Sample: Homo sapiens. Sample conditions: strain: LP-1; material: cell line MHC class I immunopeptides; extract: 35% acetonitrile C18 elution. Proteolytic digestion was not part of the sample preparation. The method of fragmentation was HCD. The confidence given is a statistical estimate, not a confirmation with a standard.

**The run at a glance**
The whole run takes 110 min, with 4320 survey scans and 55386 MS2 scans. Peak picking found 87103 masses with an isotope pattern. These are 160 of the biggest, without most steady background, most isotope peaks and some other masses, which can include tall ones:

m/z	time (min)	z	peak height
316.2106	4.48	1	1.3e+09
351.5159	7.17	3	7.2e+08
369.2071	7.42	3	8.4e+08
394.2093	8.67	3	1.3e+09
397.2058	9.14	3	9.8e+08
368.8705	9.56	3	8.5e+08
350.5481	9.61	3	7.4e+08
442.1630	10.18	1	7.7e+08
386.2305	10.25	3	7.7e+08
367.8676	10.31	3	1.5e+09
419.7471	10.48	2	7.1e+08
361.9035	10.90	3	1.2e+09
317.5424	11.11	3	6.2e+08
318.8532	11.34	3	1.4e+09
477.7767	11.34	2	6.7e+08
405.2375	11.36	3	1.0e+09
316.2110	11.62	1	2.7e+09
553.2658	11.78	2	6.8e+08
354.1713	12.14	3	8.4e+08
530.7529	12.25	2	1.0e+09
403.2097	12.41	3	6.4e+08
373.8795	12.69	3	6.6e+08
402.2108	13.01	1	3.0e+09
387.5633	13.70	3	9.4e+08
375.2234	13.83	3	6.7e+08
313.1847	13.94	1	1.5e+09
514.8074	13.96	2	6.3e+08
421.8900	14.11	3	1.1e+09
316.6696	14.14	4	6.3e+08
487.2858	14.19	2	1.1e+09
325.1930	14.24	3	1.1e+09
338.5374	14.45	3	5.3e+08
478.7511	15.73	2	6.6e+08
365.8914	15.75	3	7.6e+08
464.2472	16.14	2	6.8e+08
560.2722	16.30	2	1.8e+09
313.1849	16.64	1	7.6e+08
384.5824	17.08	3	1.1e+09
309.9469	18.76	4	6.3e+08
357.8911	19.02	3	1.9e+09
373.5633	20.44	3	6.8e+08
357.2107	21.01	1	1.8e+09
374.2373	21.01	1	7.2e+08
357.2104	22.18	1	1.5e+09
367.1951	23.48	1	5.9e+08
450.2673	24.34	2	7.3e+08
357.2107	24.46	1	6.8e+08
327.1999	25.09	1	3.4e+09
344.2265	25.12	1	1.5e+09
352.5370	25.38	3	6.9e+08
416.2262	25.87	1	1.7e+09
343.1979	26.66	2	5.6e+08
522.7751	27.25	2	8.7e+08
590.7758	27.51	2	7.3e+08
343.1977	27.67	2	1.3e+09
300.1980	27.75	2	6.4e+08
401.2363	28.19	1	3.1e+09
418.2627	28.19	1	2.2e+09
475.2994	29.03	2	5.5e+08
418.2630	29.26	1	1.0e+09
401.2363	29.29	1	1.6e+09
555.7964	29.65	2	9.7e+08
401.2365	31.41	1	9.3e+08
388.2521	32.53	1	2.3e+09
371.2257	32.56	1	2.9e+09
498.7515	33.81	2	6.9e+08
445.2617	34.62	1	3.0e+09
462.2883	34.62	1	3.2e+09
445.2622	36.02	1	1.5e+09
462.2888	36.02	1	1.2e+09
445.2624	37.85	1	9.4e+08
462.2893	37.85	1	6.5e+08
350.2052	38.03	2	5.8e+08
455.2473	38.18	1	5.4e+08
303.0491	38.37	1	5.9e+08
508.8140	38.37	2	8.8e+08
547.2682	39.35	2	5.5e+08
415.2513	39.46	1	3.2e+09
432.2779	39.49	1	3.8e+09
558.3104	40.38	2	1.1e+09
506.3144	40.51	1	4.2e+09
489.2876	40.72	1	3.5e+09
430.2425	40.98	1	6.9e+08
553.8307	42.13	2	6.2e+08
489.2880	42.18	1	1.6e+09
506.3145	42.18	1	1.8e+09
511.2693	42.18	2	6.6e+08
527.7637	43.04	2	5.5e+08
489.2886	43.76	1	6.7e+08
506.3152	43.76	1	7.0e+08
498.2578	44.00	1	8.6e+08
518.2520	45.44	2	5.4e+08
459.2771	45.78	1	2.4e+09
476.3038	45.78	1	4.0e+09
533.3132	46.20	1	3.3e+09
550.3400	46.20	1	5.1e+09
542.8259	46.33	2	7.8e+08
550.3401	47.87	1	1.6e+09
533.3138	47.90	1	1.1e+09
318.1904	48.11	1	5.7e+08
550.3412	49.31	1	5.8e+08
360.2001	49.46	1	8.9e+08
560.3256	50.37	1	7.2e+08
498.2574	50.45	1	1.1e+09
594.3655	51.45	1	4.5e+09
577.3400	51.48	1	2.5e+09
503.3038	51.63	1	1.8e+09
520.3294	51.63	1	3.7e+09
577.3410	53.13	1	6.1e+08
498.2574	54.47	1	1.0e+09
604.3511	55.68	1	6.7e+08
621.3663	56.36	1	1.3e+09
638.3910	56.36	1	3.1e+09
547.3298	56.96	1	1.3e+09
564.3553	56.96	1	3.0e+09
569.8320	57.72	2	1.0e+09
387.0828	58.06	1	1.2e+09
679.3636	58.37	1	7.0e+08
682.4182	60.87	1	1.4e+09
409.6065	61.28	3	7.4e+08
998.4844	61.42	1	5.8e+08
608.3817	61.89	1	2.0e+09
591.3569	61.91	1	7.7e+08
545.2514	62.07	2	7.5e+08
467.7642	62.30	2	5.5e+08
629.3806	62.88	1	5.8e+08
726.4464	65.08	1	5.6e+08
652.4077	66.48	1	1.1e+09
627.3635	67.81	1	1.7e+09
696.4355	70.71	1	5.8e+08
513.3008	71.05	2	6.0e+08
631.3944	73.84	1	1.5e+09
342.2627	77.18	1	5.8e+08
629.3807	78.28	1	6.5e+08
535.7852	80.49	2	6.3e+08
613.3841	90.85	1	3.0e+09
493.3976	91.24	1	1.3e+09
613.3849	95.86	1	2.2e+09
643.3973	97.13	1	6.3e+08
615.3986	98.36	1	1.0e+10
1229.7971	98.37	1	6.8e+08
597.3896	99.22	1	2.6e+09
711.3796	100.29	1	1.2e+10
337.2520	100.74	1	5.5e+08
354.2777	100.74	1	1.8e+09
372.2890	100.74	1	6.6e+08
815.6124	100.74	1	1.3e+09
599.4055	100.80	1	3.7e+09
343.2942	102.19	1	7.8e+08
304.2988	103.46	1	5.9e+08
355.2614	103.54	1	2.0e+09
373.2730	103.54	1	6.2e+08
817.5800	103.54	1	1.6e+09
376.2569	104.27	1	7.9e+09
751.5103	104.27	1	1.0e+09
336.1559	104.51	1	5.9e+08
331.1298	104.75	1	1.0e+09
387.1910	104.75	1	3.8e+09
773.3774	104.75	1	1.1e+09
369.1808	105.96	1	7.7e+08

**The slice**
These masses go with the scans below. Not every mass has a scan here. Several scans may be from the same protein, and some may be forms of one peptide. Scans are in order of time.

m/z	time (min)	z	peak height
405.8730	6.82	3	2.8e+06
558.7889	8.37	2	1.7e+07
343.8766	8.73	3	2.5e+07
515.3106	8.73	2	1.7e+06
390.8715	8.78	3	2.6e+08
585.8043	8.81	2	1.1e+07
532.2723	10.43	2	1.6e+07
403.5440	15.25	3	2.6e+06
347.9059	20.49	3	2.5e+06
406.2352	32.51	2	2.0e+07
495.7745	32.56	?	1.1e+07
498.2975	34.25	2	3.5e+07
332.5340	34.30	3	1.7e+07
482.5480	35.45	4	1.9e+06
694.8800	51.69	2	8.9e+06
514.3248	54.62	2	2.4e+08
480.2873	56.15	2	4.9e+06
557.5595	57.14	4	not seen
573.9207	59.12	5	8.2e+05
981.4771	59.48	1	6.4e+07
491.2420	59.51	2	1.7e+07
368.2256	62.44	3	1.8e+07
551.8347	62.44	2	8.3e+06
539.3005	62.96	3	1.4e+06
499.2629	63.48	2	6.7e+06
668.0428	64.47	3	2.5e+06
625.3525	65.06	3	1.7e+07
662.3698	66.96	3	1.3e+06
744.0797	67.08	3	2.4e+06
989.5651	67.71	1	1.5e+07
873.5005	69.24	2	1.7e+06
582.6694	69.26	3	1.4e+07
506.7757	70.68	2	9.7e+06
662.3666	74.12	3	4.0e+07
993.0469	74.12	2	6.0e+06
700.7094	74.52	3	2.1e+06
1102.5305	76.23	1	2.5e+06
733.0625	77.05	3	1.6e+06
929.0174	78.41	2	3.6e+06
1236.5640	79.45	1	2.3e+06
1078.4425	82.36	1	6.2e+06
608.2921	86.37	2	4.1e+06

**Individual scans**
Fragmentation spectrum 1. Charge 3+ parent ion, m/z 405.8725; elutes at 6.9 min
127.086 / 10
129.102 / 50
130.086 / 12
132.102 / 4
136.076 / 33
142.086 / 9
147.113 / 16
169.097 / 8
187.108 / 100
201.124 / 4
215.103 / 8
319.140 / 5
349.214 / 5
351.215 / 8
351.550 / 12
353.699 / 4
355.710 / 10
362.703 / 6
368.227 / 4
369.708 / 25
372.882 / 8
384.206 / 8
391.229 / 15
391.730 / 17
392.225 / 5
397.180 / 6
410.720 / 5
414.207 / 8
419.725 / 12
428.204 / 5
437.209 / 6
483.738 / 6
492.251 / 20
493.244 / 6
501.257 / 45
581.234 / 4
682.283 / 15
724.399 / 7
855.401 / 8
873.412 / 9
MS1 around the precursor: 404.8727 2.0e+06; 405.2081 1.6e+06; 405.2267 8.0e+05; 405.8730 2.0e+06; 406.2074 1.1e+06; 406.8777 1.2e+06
Call: DVYNHRFHK (confidence 99%)
Marked peaks: y1 147.113, y5 724.399, y5(2+) 362.703, y6(2+) 419.725, y7(2+) 501.257, b2 215.103, y1-18 129.102, y1-17 130.086, a2 187.108, Y immonium 136.076

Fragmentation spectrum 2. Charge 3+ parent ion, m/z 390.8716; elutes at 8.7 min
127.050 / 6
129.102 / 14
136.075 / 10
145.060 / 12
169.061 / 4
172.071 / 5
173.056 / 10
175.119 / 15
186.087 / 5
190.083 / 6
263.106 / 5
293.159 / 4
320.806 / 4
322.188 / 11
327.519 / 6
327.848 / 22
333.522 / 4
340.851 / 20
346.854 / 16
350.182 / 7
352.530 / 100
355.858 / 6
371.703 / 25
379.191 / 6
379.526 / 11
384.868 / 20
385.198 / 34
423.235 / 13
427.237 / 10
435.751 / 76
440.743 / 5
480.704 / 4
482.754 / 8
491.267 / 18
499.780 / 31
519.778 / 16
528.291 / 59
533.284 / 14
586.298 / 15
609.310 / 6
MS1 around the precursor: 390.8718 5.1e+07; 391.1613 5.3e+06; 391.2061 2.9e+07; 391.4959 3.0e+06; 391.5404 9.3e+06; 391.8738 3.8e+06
Call: DGQKRYTFR (confidence 99%)
Marked peaks: y1 175.119, y2 322.188, y3 423.235, y4 586.298, y5(2+) 371.703, y6(2+) 435.751, y7(2+) 499.780, y7(3+) 333.522, y8(2+) 528.291, y8(3+) 352.530, b2 173.056, b5(2+) 293.159, y6-17(2+) 427.237, y7-17(2+) 491.267, y8-17(2+) 519.778, a2 145.060, precursor-18(3+) 384.868, precursor-17(3+) 385.198, GQ internal 186.087, Y immonium 136.075

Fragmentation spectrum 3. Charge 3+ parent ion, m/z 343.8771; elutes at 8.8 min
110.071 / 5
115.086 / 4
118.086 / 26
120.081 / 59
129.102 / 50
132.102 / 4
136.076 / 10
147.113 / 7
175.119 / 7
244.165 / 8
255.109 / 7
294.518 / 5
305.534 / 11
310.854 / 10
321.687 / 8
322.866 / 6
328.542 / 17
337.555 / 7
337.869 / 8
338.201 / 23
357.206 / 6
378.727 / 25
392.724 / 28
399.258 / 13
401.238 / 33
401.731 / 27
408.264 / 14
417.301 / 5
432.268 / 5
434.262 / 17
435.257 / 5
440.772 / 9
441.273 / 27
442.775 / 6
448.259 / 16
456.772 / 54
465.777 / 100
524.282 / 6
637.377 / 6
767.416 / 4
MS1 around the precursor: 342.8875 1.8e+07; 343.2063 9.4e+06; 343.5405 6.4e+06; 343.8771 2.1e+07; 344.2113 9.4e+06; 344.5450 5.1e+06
Call: DRLTRAAKV (confidence 99%)
Marked peaks: y1 118.086, y8(3+) 305.534, b5(2+) 321.687, b6(2+) 357.206, b7(2+) 392.724, b8(2+) 456.772, b2-17 255.109, b7-17 767.416, b8-17(2+) 448.259, precursor-18(3+) 337.869, precursor-17(3+) 338.201

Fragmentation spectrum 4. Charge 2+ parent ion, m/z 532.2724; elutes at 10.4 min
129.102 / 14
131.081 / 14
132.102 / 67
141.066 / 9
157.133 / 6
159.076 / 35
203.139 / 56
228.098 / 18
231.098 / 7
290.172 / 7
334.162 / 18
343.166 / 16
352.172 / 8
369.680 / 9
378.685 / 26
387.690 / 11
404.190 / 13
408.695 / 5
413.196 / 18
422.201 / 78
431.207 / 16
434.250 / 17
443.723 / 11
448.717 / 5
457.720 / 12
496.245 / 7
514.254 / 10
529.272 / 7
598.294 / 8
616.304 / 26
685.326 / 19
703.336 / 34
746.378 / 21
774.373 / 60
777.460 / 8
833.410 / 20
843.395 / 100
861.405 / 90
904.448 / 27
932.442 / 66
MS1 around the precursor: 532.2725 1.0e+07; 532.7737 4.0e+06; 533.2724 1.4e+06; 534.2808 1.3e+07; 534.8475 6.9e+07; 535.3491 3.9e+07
Call: RPSSTSSASAL (confidence 99%)
Marked peaks: y1 132.102, y2 203.139, y3 290.172, b5 529.272, b6 616.304, b7 703.336, b7(2+) 352.172, b8 774.373, b8(2+) 387.690, b9 861.405, b9(2+) 431.207, b10 932.442, b6-18 598.294, b7-18 685.326, b7-18(2+) 343.166, b8-18(2+) 378.685, b9-18 843.395, b9-18(2+) 422.201, b10-18(2+) 457.720, a8 746.378, a9 833.410, a10 904.448, SA-28 internal 131.081, SA-18 internal 141.066, SA internal 159.076

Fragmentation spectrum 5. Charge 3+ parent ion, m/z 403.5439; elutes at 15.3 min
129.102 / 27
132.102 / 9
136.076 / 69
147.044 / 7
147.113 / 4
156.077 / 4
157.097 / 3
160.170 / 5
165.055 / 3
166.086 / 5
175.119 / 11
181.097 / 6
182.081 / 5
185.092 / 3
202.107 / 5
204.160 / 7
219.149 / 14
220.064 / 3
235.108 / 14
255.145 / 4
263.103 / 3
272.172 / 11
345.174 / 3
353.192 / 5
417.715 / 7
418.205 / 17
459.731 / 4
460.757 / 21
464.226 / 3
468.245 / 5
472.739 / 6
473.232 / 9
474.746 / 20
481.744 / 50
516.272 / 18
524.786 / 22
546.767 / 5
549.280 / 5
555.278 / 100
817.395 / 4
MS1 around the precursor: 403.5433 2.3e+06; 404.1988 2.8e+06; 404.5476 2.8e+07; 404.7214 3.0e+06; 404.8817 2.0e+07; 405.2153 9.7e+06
Call: VFQERNYPR (confidence 99%)
Marked peaks: y1 175.119, y2 272.172, y4 549.280, y5(2+) 353.192, y6(2+) 417.715, y7(2+) 481.744, y8(2+) 555.278, y2-17 255.145, y3-17 418.205, y6-17 817.395, y7-18(2+) 472.739, y7-17(2+) 473.232, y8-17(2+) 546.767, a2 219.149, Y immonium 136.076

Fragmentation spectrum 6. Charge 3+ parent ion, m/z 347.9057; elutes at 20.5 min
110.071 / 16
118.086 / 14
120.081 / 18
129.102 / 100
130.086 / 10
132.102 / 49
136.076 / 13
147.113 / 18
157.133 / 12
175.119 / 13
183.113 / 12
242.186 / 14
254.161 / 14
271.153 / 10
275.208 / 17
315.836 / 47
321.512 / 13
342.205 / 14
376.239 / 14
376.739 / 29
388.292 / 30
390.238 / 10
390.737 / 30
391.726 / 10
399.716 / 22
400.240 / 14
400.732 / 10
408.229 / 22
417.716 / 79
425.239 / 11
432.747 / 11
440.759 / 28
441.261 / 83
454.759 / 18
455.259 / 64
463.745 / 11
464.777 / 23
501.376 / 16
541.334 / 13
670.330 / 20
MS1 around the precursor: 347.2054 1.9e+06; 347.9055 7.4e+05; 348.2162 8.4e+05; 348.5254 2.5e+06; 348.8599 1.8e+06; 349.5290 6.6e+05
Call: KLAEVILKK (confidence 80%); alternatively LAKEVLIKK (confidence 10%)
Different peptides fit this precursor.
Marked peaks (first sequence): y1 147.113, y2 275.208, y3 388.292, y4 501.376, b2 242.186, b5 541.334, y1-18 129.102, y1-17 130.086, b4-17 425.239

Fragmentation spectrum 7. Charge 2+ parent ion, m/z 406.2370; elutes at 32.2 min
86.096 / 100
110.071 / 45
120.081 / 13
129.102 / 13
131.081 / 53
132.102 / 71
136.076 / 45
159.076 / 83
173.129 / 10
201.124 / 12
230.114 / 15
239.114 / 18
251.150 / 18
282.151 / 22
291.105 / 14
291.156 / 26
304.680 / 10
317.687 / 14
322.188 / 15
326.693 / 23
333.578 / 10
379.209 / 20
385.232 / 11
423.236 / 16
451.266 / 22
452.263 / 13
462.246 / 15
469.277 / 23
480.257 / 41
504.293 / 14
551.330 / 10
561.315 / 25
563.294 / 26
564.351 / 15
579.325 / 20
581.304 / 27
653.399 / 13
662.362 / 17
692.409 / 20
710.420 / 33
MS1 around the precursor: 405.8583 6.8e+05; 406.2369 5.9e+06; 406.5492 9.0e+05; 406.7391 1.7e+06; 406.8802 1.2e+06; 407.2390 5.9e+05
Call: TGAIHTVL (confidence 99%)
Marked peaks: y1 132.102, y4 469.277, y6 653.399, y7 710.420, b2 159.076, b3 230.114, b5 480.257, b6 581.304, b6(2+) 291.156, y4-18 451.266, y5-18 564.351, y7-18 692.409, b5-18 462.246, b6-18 563.294, b6-18(2+) 282.151, b7-18 662.362, a2 131.081, a5 452.263, TV-28 internal 173.129, TV internal 201.124, HT internal 239.114, IH internal 251.150, AIH internal 322.188, GAIH internal 379.209, AIHT internal 423.236, L/I immonium 86.096, H immonium 110.071

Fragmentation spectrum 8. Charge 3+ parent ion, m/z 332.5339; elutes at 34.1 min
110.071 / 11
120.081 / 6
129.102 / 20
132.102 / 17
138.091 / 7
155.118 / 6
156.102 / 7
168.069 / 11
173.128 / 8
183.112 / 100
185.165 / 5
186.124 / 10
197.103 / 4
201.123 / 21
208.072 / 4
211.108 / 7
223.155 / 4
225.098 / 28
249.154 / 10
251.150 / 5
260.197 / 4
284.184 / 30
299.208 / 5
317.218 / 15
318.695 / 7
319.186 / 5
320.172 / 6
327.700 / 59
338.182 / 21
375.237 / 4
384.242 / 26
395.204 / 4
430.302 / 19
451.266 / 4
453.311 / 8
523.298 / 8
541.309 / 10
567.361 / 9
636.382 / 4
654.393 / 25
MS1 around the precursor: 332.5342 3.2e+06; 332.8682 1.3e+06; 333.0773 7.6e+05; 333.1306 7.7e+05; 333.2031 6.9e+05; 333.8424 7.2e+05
Call: EVISHIGKL (confidence 99%)
Marked peaks: y1 132.102, y2 260.197, y3 317.218, y4 430.302, y5 567.361, y5(2+) 284.184, y6 654.393, y6(2+) 327.700, y7(2+) 384.242, y3-18 299.208, y6-18 636.382, y6-18(2+) 318.695, y6-17(2+) 319.186, y7-18(2+) 375.237, b2-18 211.108, a2 201.123, GK internal 186.124, SH-28 internal 197.103, HI-28 internal 223.155, SH internal 225.098, HI internal 251.150, ISH-18 internal 320.172, ISH internal 338.182, SHIG internal 395.204, ISHI internal 451.266, H immonium 110.071

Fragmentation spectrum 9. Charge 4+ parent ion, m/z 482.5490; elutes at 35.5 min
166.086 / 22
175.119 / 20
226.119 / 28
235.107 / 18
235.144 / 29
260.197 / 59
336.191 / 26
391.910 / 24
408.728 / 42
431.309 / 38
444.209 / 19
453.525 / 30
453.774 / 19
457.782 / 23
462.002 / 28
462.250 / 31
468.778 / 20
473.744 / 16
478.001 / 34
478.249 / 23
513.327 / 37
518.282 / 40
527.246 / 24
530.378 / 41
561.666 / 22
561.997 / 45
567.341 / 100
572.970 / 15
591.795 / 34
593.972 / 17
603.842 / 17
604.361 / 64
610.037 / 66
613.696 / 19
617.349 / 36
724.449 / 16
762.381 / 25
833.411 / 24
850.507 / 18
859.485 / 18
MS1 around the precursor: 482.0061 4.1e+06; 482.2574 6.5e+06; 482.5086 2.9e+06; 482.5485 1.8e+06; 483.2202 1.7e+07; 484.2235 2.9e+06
Call: VKNNLRILFNNAVKKR (confidence 90%)
Marked peaks: y1 175.119, y3 431.309, y4 530.378, y14(2+) 850.507, y14(3+) 567.341, y15(3+) 610.037, y15(4+) 457.782

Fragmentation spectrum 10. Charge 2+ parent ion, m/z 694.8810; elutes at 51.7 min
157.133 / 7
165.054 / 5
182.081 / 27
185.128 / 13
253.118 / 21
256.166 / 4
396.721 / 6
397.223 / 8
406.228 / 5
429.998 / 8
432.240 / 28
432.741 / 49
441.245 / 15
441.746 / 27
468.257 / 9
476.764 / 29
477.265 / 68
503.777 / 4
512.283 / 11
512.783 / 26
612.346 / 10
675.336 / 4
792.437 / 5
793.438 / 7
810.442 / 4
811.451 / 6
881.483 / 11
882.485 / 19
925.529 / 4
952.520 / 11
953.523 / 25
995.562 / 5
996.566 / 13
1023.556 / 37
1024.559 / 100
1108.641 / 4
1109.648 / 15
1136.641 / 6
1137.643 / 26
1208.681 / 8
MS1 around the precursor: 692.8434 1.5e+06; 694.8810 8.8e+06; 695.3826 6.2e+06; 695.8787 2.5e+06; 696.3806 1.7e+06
Call: RVINEPTAAALAY (confidence 99%)
Marked peaks: y1 182.081, y2 253.118, b5 612.346, b7 810.442, b8 881.483, b8(2+) 441.245, b9 952.520, b9(2+) 476.764, b10 1023.556, b10(2+) 512.283, b11 1136.641, b7-18 792.437, b7-18(2+) 396.721, b8-18(2+) 432.240, a10 995.562, a11 1108.641, AAL internal 256.166

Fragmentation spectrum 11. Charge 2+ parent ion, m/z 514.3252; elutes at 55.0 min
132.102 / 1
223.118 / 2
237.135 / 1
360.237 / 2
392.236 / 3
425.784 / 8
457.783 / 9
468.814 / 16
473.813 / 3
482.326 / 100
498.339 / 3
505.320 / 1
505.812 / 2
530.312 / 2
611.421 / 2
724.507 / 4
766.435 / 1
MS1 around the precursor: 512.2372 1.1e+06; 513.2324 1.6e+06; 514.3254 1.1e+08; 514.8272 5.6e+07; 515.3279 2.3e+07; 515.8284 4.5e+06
Call: M[+15.9949]RLLPRLL (confidence 90%)
Marked peaks: y1 132.102, y4 498.339, y5 611.421, y6 724.507, b4 530.312, b6(2+) 392.236, b6-17 766.435, precursor-64(2+) 482.326, precursor-18(2+) 505.320, precursor-17(2+) 505.812

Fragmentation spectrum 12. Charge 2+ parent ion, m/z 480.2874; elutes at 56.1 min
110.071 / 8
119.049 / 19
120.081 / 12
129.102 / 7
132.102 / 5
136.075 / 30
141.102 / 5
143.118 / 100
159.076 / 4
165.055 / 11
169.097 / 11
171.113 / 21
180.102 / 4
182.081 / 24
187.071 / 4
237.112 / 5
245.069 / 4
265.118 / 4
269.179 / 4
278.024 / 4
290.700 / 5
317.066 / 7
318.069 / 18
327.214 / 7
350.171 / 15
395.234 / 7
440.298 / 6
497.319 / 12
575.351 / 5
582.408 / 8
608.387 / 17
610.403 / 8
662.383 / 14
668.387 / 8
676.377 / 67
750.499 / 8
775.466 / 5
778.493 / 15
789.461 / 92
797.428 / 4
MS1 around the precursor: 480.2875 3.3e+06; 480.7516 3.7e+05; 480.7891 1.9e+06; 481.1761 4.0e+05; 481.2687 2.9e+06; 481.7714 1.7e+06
Call: GIIGRIPAY (confidence 99%)
Marked peaks: y1 182.081, y3 350.171, y6 676.377, y7 789.461, y7(2+) 395.234, b2 171.113, b5 497.319, b6 610.403, b8 778.493, a2 143.118, a6 582.408, a8 750.499, PA-28 internal 141.102, PA internal 169.097, IGR internal 327.214, IIGR internal 440.298, Y immonium 136.075

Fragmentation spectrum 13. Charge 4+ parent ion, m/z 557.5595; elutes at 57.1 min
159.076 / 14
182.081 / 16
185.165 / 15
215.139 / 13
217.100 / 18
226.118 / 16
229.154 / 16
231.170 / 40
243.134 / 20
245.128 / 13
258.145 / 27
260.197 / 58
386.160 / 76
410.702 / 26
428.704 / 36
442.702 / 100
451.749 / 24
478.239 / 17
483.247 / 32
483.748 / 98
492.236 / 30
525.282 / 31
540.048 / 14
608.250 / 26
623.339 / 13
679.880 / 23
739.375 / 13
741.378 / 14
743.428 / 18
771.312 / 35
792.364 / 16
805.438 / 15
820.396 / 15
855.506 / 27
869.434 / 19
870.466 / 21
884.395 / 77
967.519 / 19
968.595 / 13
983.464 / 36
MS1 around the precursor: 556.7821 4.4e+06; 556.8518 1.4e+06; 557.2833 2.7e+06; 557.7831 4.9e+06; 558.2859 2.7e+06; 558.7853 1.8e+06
Call: APKDDKTIIEEQATKIADLK (confidence 60%)
Marked peaks: y2 260.197, y11(2+) 623.339, y12(2+) 679.880, b7-17 739.375

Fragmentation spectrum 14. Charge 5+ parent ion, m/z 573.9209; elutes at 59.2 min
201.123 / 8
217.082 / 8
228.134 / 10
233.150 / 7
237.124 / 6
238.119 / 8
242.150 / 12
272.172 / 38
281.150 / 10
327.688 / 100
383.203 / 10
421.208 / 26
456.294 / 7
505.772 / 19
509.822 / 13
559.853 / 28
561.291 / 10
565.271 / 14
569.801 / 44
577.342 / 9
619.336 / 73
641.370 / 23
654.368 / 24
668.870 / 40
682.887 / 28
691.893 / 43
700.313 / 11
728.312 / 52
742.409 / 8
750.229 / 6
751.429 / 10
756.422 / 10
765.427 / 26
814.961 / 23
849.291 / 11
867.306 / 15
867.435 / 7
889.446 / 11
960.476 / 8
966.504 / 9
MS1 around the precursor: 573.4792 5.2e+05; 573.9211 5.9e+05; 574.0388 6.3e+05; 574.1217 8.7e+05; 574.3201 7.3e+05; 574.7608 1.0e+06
Call: LQKKEIHLYQTFVVQLQDPREPR (confidence 90%)
Marked peaks: y2 272.172, y5 654.368, y5(2+) 327.688, y8(2+) 505.772, y9(2+) 569.801, y10(2+) 619.336, y11(2+) 668.870, y12(2+) 742.409, b2 242.150, b9(2+) 577.342, b10(2+) 641.370, b11(2+) 691.893, b12(2+) 765.427, b13(2+) 814.961, y3-18 383.203, y9-17(2+) 561.291, b11-18(2+) 682.887, b12-18(2+) 756.422, VQ internal 228.134

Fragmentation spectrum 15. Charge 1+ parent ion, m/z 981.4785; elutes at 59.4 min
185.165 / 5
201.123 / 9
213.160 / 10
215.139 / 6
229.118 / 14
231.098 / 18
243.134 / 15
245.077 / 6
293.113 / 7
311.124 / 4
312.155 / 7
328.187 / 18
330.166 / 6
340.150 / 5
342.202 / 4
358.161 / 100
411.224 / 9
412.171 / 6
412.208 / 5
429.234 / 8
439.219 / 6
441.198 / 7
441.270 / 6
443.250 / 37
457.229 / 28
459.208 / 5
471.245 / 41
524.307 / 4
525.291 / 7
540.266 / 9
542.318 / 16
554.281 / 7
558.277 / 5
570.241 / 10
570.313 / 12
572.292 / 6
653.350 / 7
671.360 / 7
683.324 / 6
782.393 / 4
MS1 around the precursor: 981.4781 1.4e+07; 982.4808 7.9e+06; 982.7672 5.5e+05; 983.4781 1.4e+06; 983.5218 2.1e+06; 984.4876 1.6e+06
Call: LEDLVTEY (confidence 95%)
Marked peaks: y2 311.124, y3 412.171, b2 243.134, b3 358.161, b4 471.245, b5 570.313, b6 671.360, y2-18 293.113, b6-18 653.350, b7-18 782.393, a2 215.139, a3 330.166, a4 443.250, a5 542.318, LV-28 internal 185.165, VT internal 201.123, LV internal 213.160, DL internal 229.118, TE internal 231.098, ED internal 245.077, DLV internal 328.187, DLVT internal 429.234, EDLV internal 457.229

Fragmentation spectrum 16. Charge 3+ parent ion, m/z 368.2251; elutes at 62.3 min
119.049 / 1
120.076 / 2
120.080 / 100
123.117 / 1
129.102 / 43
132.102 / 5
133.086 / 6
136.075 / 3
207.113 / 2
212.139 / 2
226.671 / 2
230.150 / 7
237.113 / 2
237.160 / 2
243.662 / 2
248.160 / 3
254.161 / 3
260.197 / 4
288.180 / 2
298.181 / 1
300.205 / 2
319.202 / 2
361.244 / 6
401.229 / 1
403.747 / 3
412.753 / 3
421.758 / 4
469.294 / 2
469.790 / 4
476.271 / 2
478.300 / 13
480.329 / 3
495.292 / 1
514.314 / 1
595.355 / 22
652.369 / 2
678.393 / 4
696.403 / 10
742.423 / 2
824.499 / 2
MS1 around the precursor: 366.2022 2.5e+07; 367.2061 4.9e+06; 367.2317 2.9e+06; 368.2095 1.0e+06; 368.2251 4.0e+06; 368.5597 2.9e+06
Call: FPRLLDTKL (confidence 99%)
Marked peaks: y1 132.102, y2 260.197, y3 361.244, y4 476.271, y8(2+) 478.300, y8(3+) 319.202, b3 401.229, b4 514.314, b6 742.423, y8-18(2+) 469.294, y8-17(2+) 469.790, TK-18 internal 212.139, TK internal 230.150, PR internal 254.161, PRLL internal 480.329, PRLLD internal 595.355, PRLLDT internal 696.403, F immonium 120.080

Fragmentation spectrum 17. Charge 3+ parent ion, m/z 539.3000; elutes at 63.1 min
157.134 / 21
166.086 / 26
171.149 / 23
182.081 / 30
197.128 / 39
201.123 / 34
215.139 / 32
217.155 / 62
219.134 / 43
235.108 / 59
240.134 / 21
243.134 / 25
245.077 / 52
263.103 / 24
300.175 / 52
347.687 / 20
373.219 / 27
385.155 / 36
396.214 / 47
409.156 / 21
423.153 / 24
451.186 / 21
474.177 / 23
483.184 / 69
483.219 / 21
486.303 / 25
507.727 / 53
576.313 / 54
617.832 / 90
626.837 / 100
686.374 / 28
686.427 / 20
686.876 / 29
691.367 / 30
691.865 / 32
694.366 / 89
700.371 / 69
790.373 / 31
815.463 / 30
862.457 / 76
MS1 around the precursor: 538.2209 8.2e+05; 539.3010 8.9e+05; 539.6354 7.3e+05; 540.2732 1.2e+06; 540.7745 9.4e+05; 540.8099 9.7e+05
Call: [-17.0265]-QKKEIHLYQTFVV (confidence 90%)
Marked peaks: y2 217.155, b2 240.134, b9(2+) 576.313, b10(2+) 626.837, b11(2+) 700.371, b10-18(2+) 617.832, b11-18(2+) 691.367, b11-17(2+) 691.865

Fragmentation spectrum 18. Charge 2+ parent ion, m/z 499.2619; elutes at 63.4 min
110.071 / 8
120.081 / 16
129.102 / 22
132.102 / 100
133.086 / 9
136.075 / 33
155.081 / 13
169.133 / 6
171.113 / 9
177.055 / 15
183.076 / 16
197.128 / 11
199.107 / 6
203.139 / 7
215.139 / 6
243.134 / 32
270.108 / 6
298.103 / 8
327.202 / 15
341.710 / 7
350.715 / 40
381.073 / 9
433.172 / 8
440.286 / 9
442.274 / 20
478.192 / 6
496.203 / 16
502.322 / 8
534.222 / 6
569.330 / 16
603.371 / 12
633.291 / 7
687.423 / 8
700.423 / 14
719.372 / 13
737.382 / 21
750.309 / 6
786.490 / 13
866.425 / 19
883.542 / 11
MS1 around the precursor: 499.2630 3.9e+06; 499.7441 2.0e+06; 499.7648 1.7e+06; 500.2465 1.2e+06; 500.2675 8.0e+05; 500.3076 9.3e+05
Call: [-17.0265]-QADPTKLEL (confidence 99%)
Marked peaks: y1 132.102, y4 502.322, y5 603.371, y6 700.423, y6(2+) 350.715, b2 183.076, b3 298.103, b5 496.203, b7 737.382, b8 866.425, y2-18 243.134, y6-18(2+) 341.710, b5-18 478.192, b7-18 719.372, a2 155.081, a3 270.108, PT-28 internal 171.113, PT internal 199.107, PTK internal 327.202, PTKL internal 440.286, PTKLE internal 569.330

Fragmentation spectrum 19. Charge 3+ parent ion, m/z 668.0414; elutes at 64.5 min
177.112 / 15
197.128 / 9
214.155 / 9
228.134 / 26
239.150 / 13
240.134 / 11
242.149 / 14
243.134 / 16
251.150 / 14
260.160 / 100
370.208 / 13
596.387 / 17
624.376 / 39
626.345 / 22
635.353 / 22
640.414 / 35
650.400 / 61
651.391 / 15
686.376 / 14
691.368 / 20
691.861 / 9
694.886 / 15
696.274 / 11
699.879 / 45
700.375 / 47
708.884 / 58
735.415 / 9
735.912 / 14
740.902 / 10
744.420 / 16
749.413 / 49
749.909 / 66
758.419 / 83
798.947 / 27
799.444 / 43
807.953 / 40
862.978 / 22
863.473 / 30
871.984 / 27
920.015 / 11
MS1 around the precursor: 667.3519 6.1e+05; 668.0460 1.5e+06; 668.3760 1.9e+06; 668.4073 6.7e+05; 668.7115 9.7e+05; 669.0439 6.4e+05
Call: QKKEIHLYQTFVVQLQ (confidence 90%)
Marked peaks: y2 260.160, b10(2+) 635.353, b11(2+) 708.884, b12(2+) 758.419, b13(2+) 807.953, b14(2+) 871.984, y2-18 242.149, y2-17 243.134, y3-18 370.208, y12-18(2+) 735.912, b2-18 239.150, b2-17 240.134, b10-18(2+) 626.345, b11-18(2+) 699.879, b11-17(2+) 700.375, b12-18(2+) 749.413, b12-17(2+) 749.909, b13-18(2+) 798.947, b13-17(2+) 799.444, b14-18(2+) 862.978, b14-17(2+) 863.473, b15-17(2+) 920.015, VQ internal 228.134, IH internal 251.150

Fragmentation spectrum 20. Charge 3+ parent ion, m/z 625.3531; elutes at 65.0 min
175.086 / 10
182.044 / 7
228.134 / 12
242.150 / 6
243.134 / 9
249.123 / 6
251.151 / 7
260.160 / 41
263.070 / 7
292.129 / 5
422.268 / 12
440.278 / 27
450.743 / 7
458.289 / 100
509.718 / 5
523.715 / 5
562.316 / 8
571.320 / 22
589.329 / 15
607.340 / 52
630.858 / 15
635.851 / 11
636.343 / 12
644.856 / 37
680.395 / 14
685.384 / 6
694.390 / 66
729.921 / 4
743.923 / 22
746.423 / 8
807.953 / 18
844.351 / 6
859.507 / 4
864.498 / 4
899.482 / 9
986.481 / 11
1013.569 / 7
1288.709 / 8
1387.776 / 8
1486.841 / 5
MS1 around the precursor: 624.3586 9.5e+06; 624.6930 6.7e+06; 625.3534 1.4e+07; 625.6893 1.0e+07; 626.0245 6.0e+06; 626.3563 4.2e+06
Against scan 19, the neutral mass is about 128.06 Da lighter. Recurring here: that scan's y2. Moved by the same mass, divided by the ion's charge: scan 19's b10(2+) to 571.320 (b9(2+) here), b11(2+) to 644.856 (b10(2+) here), b12(2+) to 694.390 (b11(2+) here), b13(2+) to 743.923 (b12(2+) here), b14(2+) to 807.953 (b13(2+) here).
Call: KKEIHLYQTFVVQLQ (confidence 90%)
Marked peaks: y2 260.160, b9(2+) 571.320, b10 1288.709, b10(2+) 644.856, b11 1387.776, b11(2+) 694.390, b12 1486.841, b12(2+) 743.923, b13(2+) 807.953, b14(2+) 864.498, y2-18 242.150, y2-17 243.134, b9-18(2+) 562.316, b10-18(2+) 635.851, b10-17(2+) 636.343, b11-18(2+) 685.384, VQ internal 228.134, TF internal 249.123, IH internal 251.151, YQ internal 292.129

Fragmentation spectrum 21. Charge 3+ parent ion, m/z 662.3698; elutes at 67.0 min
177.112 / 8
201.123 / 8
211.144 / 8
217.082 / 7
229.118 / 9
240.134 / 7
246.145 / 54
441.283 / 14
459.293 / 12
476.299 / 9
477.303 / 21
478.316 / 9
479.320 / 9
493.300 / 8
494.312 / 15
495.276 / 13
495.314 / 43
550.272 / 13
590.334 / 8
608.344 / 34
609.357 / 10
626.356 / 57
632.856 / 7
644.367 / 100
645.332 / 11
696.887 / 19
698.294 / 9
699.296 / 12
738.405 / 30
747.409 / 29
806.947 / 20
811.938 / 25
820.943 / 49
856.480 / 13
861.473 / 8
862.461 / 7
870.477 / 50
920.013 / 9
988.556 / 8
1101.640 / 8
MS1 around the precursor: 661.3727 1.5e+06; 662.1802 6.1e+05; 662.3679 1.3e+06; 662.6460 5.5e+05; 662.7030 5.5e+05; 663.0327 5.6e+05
Call: [-17.0265]-QLQKKEIHLYQTFVVQ (confidence 99%)
Marked peaks: y2 246.145, b8 988.556, b9 1101.640, b10(2+) 632.856, b11(2+) 696.887, b12(2+) 747.409, b13(2+) 820.943, b14(2+) 870.477, b15(2+) 920.013, y2-17 229.118, b13-18(2+) 811.938, b14-18(2+) 861.473

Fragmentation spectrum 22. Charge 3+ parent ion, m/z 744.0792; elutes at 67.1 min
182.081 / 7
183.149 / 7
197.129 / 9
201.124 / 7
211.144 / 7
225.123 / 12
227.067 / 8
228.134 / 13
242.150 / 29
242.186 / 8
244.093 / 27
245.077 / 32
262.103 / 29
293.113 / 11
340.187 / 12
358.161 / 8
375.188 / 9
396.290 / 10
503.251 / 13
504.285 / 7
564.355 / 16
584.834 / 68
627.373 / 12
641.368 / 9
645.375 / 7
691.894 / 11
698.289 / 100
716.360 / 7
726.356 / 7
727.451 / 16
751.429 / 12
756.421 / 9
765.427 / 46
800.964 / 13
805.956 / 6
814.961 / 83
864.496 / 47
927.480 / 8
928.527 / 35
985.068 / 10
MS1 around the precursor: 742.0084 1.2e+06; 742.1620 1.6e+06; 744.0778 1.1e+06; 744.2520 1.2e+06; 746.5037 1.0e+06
Compared with scan 14, the neutral mass is about 635.35 Da lighter. Recurring here: scan 14's b2, b10(2+), b11(2+), b12(2+) and b13(2+).
Call: LQKKEIHLYQTFVVQLQD (confidence 99%)
Marked peaks: y2 262.103, y3 375.188, y4 503.251, b2 242.150, b10(2+) 641.368, b11(2+) 691.894, b12(2+) 765.427, b13(2+) 814.961, b14(2+) 864.496, b15(2+) 928.527, b16(2+) 985.068, y2-18 244.093, y2-17 245.077, y3-17 358.161, b2-17 225.123, b12-18(2+) 756.421, b13-18(2+) 805.956, VQ internal 228.134

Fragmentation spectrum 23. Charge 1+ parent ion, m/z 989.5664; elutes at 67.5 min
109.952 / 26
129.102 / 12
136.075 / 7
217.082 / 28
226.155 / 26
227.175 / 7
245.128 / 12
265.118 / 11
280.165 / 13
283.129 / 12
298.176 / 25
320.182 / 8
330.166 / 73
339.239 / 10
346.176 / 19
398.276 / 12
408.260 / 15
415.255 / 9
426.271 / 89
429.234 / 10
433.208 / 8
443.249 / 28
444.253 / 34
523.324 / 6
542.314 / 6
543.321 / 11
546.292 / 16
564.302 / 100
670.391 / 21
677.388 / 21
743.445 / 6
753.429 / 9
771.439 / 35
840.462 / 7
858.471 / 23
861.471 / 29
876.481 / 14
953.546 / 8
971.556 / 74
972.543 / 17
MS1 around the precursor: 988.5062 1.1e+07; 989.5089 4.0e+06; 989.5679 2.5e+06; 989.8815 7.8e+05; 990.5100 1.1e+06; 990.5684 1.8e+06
Call: KPSLPFTSL (confidence 99%)
Marked peaks: y3 320.182, y5 564.302, y6 677.388, y8 861.471, b2 226.155, b4 426.271, b5 523.324, b6 670.391, b7 771.439, b8 858.471, y5-18 546.292, b4-18 408.260, b7-18 753.429, b8-18 840.462, a4 398.276, a7 743.445, precursor-18 971.556, precursor-17 972.543, PF internal 245.128, PSL-18 internal 280.165, PSL internal 298.176, PFT internal 346.176, PFTS internal 433.208

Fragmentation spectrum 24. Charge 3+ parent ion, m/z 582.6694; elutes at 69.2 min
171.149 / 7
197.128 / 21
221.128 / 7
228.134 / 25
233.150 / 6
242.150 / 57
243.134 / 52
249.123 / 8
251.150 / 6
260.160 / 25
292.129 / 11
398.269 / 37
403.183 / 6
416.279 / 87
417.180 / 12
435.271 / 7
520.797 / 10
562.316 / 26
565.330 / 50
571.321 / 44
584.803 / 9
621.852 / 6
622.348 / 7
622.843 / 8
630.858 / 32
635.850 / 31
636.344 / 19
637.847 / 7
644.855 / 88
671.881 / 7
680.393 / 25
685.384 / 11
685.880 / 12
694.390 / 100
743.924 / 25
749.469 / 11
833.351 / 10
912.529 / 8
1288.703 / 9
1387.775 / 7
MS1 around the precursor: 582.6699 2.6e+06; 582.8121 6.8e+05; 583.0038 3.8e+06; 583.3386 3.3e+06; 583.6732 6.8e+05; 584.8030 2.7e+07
Against scan 20, this peptide measures about 128.05 Da lighter. Recurring here: that scan's b9(2+), b10, b10(2+), b11, b11(2+) and b12(2+).
Call: KKEIHLYQTFVVQL (confidence 99%)
Marked peaks: y2 260.160, b6 749.469, b7 912.529, b8(2+) 520.797, b9(2+) 571.321, b10 1288.703, b10(2+) 644.855, b11 1387.775, b11(2+) 694.390, b12(2+) 743.924, y2-18 242.150, y2-17 243.134, y11-18(2+) 671.881, b9-18(2+) 562.316, b10-18(2+) 635.850, b10-17(2+) 636.344, b11-18(2+) 685.384, b11-17(2+) 685.880, TF-28 internal 221.128, VQ internal 228.134, TF internal 249.123, IH internal 251.150, YQ internal 292.129

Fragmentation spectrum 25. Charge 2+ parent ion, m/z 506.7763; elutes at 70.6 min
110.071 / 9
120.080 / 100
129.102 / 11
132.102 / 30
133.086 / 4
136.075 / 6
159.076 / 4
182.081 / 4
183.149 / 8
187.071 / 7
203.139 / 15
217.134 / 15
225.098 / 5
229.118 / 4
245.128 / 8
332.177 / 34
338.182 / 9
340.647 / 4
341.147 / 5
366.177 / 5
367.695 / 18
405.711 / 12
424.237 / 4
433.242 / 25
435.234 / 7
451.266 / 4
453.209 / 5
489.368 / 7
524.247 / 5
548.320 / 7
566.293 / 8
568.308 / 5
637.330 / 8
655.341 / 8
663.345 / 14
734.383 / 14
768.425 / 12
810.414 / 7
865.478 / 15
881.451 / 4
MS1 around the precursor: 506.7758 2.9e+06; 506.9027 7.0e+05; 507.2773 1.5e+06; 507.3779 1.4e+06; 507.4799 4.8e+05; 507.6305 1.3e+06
Call: FPLSHLDAL (confidence 99%)
Marked peaks: y1 132.102, y2 203.139, y5 568.308, y6 655.341, y7 768.425, y8 865.478, y8(2+) 433.242, b2 245.128, b7 810.414, b7(2+) 405.711, b8 881.451, y6-18 637.330, y8-18(2+) 424.237, a2 217.134, DA-28 internal 159.076, DA internal 187.071, SH internal 225.098, LD internal 229.118, LSH internal 338.182, HLD internal 366.177, PLSH internal 435.234, LSHL internal 451.266, SHLD internal 453.209, PLSHL internal 548.320, PLSHLD internal 663.345, H immonium 110.071, F immonium 120.080

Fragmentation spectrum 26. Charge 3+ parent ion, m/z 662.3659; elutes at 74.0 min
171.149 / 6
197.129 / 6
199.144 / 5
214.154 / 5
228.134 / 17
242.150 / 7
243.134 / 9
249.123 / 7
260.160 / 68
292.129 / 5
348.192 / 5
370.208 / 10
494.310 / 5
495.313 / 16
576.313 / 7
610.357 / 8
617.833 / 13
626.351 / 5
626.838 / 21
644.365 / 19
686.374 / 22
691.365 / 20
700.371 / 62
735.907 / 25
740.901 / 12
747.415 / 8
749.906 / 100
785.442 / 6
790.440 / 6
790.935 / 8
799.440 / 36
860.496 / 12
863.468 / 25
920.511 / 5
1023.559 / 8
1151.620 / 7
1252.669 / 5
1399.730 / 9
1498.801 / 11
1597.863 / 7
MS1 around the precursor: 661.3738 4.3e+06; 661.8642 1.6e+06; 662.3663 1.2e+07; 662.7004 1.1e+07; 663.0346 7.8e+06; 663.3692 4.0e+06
Relative to scan 19, the neutral mass is about 17.03 Da lighter. Shared peaks include scan 19's y2. Moved by the same mass, divided by the ion's charge: scan 19's b10(2+) to 626.838, b11(2+) to 700.371, b12(2+) to 749.906, b13(2+) to 799.440, b14(2+) to 863.468.
Call: [-17.0265]-QKKEIHLYQTFVVQLQ (confidence 99%)
Marked peaks: y2 260.160, b5 610.357, b6 747.415, b7 860.496, b8 1023.559, b9 1151.620, b9(2+) 576.313, b10 1252.669, b10(2+) 626.838, b11 1399.730, b11(2+) 700.371, b12 1498.801, b12(2+) 749.906, b13 1597.863, b13(2+) 799.440, b14(2+) 863.468, y2-18 242.150, y2-17 243.134, y3-18 370.208, y12-18(2+) 735.907, b10-18(2+) 617.833, b11-18(2+) 691.365, b12-18(2+) 740.901, b13-18(2+) 790.440, VV-28 internal 171.149, VV internal 199.144, VQ internal 228.134, TF internal 249.123, YQ internal 292.129, TFV internal 348.192, b13-18(2+) 13C 790.935

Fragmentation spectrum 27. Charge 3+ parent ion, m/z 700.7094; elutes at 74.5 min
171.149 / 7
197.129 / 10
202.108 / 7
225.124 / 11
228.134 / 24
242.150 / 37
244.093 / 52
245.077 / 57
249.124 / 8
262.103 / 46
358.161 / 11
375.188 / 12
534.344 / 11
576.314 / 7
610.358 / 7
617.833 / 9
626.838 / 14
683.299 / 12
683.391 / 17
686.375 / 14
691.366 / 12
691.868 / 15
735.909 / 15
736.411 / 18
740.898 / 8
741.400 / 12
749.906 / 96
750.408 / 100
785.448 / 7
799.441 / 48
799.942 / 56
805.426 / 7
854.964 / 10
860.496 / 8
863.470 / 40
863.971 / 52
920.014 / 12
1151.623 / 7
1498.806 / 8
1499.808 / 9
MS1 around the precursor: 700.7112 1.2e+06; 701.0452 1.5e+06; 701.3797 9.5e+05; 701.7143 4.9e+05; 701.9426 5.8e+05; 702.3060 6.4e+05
Compared with scan 26, this peptide measures about 115.03 Da heavier. Shared peaks include scan 26's b7, b9, b9(2+), b10(2+), b12, b12(2+), b13(2+) and b14(2+). Shifted by that mass: that scan's y2 to 375.188 (y3 here).
Call: [-17.0265]-QKKEIHLYQTFVVQLQD (confidence 99%)
Marked peaks: y2 262.103, y3 375.188, b5 610.358, b7 860.496, b9 1151.623, b9(2+) 576.314, b10(2+) 626.838, b12 1498.806, b12(2+) 749.906, b13(2+) 799.441, b14(2+) 863.470, b15(2+) 920.014, y2-18 244.093, y2-17 245.077, y3-17 358.161, b10-18(2+) 617.833, b11-18(2+) 691.366, b12-18(2+) 740.898, b12-17(2+) 741.400, b14-17(2+) 854.964, VQ internal 228.134, QL internal 242.150, TF internal 249.124, b11-18(2+) 13C 691.868, b12(2+) 13C 750.408, b13(2+) 13C 799.942, b14(2+) 13C 863.971, b12 13C 1499.808

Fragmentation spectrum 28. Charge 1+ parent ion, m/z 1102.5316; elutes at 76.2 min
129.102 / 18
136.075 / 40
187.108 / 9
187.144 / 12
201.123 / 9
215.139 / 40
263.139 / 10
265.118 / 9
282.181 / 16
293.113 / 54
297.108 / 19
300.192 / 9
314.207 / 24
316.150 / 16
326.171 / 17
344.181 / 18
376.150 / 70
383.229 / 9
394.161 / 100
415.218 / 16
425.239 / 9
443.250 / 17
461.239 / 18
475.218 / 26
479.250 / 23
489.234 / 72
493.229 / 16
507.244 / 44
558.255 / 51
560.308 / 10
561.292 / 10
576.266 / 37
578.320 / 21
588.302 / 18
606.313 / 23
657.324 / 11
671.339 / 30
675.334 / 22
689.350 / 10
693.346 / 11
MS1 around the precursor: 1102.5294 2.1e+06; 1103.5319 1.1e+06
Call: YETLVSLDY (confidence 99%)
Marked peaks: y2 297.108, b2 293.113, b3 394.161, b4 507.244, b5 606.313, b6 693.346, b4-18 489.234, b5-18 588.302, b6-18 675.334, a2 265.118, a4 479.250, a5 578.320, VS internal 187.108, TL-28 internal 187.144, SL internal 201.123, TL internal 215.139, LVS-18 internal 282.181, LVS internal 300.192, TLV internal 314.207, SLD internal 316.150, ETL-18 internal 326.171, ETL internal 344.181, VSLD internal 415.218, ETLV internal 443.250, Y immonium 136.075

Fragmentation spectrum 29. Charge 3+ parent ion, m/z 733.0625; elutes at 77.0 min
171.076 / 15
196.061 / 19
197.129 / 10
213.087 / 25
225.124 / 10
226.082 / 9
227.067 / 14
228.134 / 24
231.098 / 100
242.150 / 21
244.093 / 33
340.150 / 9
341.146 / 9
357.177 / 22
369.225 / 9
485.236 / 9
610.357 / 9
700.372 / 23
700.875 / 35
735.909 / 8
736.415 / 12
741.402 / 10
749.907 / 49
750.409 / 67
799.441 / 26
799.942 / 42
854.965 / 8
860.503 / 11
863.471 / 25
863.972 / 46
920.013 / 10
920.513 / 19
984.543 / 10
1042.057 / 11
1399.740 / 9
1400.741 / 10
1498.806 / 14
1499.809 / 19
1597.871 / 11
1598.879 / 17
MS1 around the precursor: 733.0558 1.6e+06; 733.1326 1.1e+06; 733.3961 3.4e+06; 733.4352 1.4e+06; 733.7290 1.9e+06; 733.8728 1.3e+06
Compared with scan 27, this peptide measures about 97.06 Da heavier. Recurring here: scan 27's b5, b7, b12, b12(2+), b13(2+), b14(2+) and b15(2+).
Call: [-17.0265]-QKKEIHLYQTFVVQLQDP (confidence 90%)
Marked peaks: y2 231.098, b5 610.357, b7 860.503, b11 1399.740, b11(2+) 700.372, b12 1498.806, b12(2+) 749.907, b13 1597.871, b13(2+) 799.441, b14(2+) 863.471, b15(2+) 920.013, y2-18 213.087, y3-18 341.146, b14-17(2+) 854.965, VQ internal 228.134, QL internal 242.150, QD internal 244.093, LQD internal 357.177, QLQD internal 485.236, b11(2+) 13C 700.875, b12(2+) 13C 750.409, b13(2+) 13C 799.942, b14(2+) 13C 863.972, b15(2+) 13C 920.513, b11 13C 1400.741, b12 13C 1499.809, b13 13C 1598.879

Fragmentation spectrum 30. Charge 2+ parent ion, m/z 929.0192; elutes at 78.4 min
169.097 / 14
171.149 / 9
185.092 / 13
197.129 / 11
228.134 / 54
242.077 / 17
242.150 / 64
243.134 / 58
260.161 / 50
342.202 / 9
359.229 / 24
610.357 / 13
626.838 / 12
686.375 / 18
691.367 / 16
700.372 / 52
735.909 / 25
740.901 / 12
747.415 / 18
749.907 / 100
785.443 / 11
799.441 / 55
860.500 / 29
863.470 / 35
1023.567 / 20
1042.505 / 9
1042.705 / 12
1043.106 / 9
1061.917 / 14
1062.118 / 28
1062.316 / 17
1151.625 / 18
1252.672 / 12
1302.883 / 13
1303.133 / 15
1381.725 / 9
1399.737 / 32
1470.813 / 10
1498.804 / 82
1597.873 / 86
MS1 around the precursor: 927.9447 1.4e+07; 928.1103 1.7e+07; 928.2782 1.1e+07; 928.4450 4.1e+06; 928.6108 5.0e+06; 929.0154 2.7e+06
Compared with scan 26, the neutral mass is about 128.05 Da lighter. Shared peaks include that scan's b10(2+), b11, b11(2+), b12, b12(2+), b13, b13(2+) and b14(2+).
Call: [-17.0265]-QKKEIHLYQTFVVQL (confidence 99%)
Marked peaks: y2 260.161, y3 359.229, b5 610.357, b6 747.415, b7 860.500, b8 1023.567, b9 1151.625, b10 1252.672, b10(2+) 626.838, b11 1399.737, b11(2+) 700.372, b12 1498.804, b12(2+) 749.907, b13 1597.873, b13(2+) 799.441, b14(2+) 863.470, y2-18 242.150, y2-17 243.134, y3-17 342.202, b11-18 1381.725, b11-18(2+) 691.367, b12-18(2+) 740.901, a12 1470.813, VQ internal 228.134

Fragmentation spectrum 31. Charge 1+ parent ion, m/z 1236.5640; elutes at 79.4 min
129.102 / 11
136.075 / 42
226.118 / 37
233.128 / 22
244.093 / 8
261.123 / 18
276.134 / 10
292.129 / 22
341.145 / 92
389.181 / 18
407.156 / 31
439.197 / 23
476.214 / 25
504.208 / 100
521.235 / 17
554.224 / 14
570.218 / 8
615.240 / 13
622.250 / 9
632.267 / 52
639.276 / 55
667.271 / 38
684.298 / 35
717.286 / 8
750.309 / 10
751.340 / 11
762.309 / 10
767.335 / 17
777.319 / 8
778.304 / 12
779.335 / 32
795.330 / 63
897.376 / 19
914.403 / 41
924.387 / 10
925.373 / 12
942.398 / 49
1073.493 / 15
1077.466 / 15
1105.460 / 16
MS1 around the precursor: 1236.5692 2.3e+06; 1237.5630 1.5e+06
Call: YPQDYQFYI (confidence 90%)
Marked peaks: y8 1073.493, b2 261.123, b3 389.181, b4 504.208, b5 667.271, b6 795.330, b7 942.398, b8 1105.460, b6-18 777.319, b6-17 778.304, b7-18 924.387, b7-17 925.373, a2 233.128, a4 476.214, a5 639.276, a6 767.335, a7 914.403, a8 1077.466, PQ internal 226.118, QD internal 244.093, QF internal 276.134, YQ internal 292.129, PQD internal 341.145, QDY internal 407.156, YQF internal 439.197, DYQF internal 554.224, PQDYQ internal 632.267, PQDYQF internal 779.335, Y immonium 136.075

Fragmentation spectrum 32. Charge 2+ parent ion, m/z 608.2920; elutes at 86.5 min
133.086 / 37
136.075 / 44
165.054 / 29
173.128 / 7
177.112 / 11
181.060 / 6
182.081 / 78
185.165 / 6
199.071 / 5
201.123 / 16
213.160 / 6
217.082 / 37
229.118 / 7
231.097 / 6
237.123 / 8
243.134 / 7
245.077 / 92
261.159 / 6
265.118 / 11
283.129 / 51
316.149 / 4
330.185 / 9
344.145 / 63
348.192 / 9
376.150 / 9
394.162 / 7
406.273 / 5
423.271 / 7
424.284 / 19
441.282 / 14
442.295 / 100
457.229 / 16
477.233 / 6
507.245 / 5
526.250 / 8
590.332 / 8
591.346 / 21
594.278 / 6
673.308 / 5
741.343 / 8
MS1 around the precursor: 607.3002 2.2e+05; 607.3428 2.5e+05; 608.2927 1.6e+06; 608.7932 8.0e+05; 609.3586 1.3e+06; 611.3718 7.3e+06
Call: DEVIFSLETY (confidence 99%)
Marked peaks: y1 182.081, y2 283.129, b2 245.077, b3 344.145, b4 457.229, y2-18 265.118, y3-18 394.162, y4-18 507.245, y5-18 594.278, y6-18 741.343, a2 217.082, a3 316.149, SL-28 internal 173.128, VI-28 internal 185.165, SL internal 201.123, VI internal 213.160, EV internal 229.118, ET internal 231.097, LE internal 243.134, IF internal 261.159, IFS internal 348.192, FSLE internal 477.233, Y immonium 136.075

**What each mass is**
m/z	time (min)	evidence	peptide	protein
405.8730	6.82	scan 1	DVYNHRFHK	USP4
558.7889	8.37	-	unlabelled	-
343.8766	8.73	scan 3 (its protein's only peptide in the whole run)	DRLTRAAKV	RPL11 (rests on one peptide)
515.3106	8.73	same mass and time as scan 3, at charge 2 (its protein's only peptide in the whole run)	DRLTRAAKV	RPL11 (rests on one peptide)
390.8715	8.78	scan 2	DGQKRYTFR	IL2RG
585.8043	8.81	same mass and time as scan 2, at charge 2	DGQKRYTFR	IL2RG
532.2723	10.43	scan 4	RPSSTSSASAL	USP4
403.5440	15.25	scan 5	VFQERNYPR	HIPK3
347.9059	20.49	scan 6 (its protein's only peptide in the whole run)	KLAEVILKK (uncertain)	HDAC7, if the peptide is right (rests on one peptide)
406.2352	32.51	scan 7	TGAIHTVL	FAT1
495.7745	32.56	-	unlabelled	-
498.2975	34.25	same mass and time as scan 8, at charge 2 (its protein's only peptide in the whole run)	EVISHIGKL	STX18 (rests on one peptide)
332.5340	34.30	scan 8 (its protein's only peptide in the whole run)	EVISHIGKL	STX18 (rests on one peptide)
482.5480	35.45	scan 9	VKNNLRILFNNAVKKR	ASNS
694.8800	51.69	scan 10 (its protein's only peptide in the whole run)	RVINEPTAAALAY	HSPA9 (rests on one peptide)
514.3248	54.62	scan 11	M[+15.9949]RLLPRLL	SSR1
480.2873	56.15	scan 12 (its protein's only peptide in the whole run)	GIIGRIPAY	CELSR3 (rests on one peptide)
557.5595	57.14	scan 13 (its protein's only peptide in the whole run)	APKDDKTIIEEQATKIADLK (uncertain)	NRBF2, if the peptide is right (rests on one peptide)
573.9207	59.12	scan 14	LQKKEIHLYQTFVVQLQDPREPR	IL2RG
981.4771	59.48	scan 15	LEDLVTEY	IL2RG
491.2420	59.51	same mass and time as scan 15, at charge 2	LEDLVTEY	IL2RG
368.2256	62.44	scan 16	FPRLLDTKL	PARN
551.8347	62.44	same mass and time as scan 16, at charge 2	FPRLLDTKL	PARN
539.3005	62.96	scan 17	[-17.0265]-QKKEIHLYQTFVV	IL2RG
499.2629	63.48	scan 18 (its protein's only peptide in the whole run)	[-17.0265]-QADPTKLEL	SLU7 (rests on one peptide)
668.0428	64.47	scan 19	QKKEIHLYQTFVVQLQ	IL2RG
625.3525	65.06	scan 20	KKEIHLYQTFVVQLQ	IL2RG
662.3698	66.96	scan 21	[-17.0265]-QLQKKEIHLYQTFVVQ	IL2RG
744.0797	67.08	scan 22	LQKKEIHLYQTFVVQLQD	IL2RG
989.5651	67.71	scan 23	KPSLPFTSL	IL2RG
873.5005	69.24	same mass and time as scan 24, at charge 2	KKEIHLYQTFVVQL	IL2RG
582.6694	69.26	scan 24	KKEIHLYQTFVVQL	IL2RG
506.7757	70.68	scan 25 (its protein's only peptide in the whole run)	FPLSHLDAL	RIOX2 (rests on one peptide)
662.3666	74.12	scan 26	[-17.0265]-QKKEIHLYQTFVVQLQ	IL2RG
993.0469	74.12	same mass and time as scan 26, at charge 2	[-17.0265]-QKKEIHLYQTFVVQLQ	IL2RG
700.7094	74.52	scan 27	[-17.0265]-QKKEIHLYQTFVVQLQD	IL2RG
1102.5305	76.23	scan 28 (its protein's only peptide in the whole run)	YETLVSLDY	ZNF783 (or a close relative) (rests on one peptide)
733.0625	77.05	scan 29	[-17.0265]-QKKEIHLYQTFVVQLQDP	IL2RG
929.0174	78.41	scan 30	[-17.0265]-QKKEIHLYQTFVVQL	IL2RG
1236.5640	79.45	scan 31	YPQDYQFYI	SSR1
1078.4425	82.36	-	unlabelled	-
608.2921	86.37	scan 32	DEVIFSLETY	ASNS

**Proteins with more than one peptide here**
- Scans 1 and 4: 2 peptides of Ubiquitin carboxyl-terminal hydrolase 4 (USP4, Q13107). These scans cover residues 537-545 and 590-600 of its 963 residues.
- Scans 2, 14, 15, 17, 19, 20, 21, 22, 23, 24, 26, 27, 29 and 30: 13 peptides of Cytokine receptor common subunit gamma (IL2RG, P31785). These scans cover residues 3-11, 116-139, 214-222 and 296-303 of its 369 residues.
- Scans 9 and 32: 2 peptides of Asparagine synthetase [glutamine-hydrolyzing] (ASNS, P08243). These scans cover residues 231-246 and 325-334 of its 561 residues.
- Scans 11 and 31: 2 peptides of Translocon-associated protein subunit alpha (SSR1, P43307). These scans cover residues 1-8 and 126-134 of its 286 residues.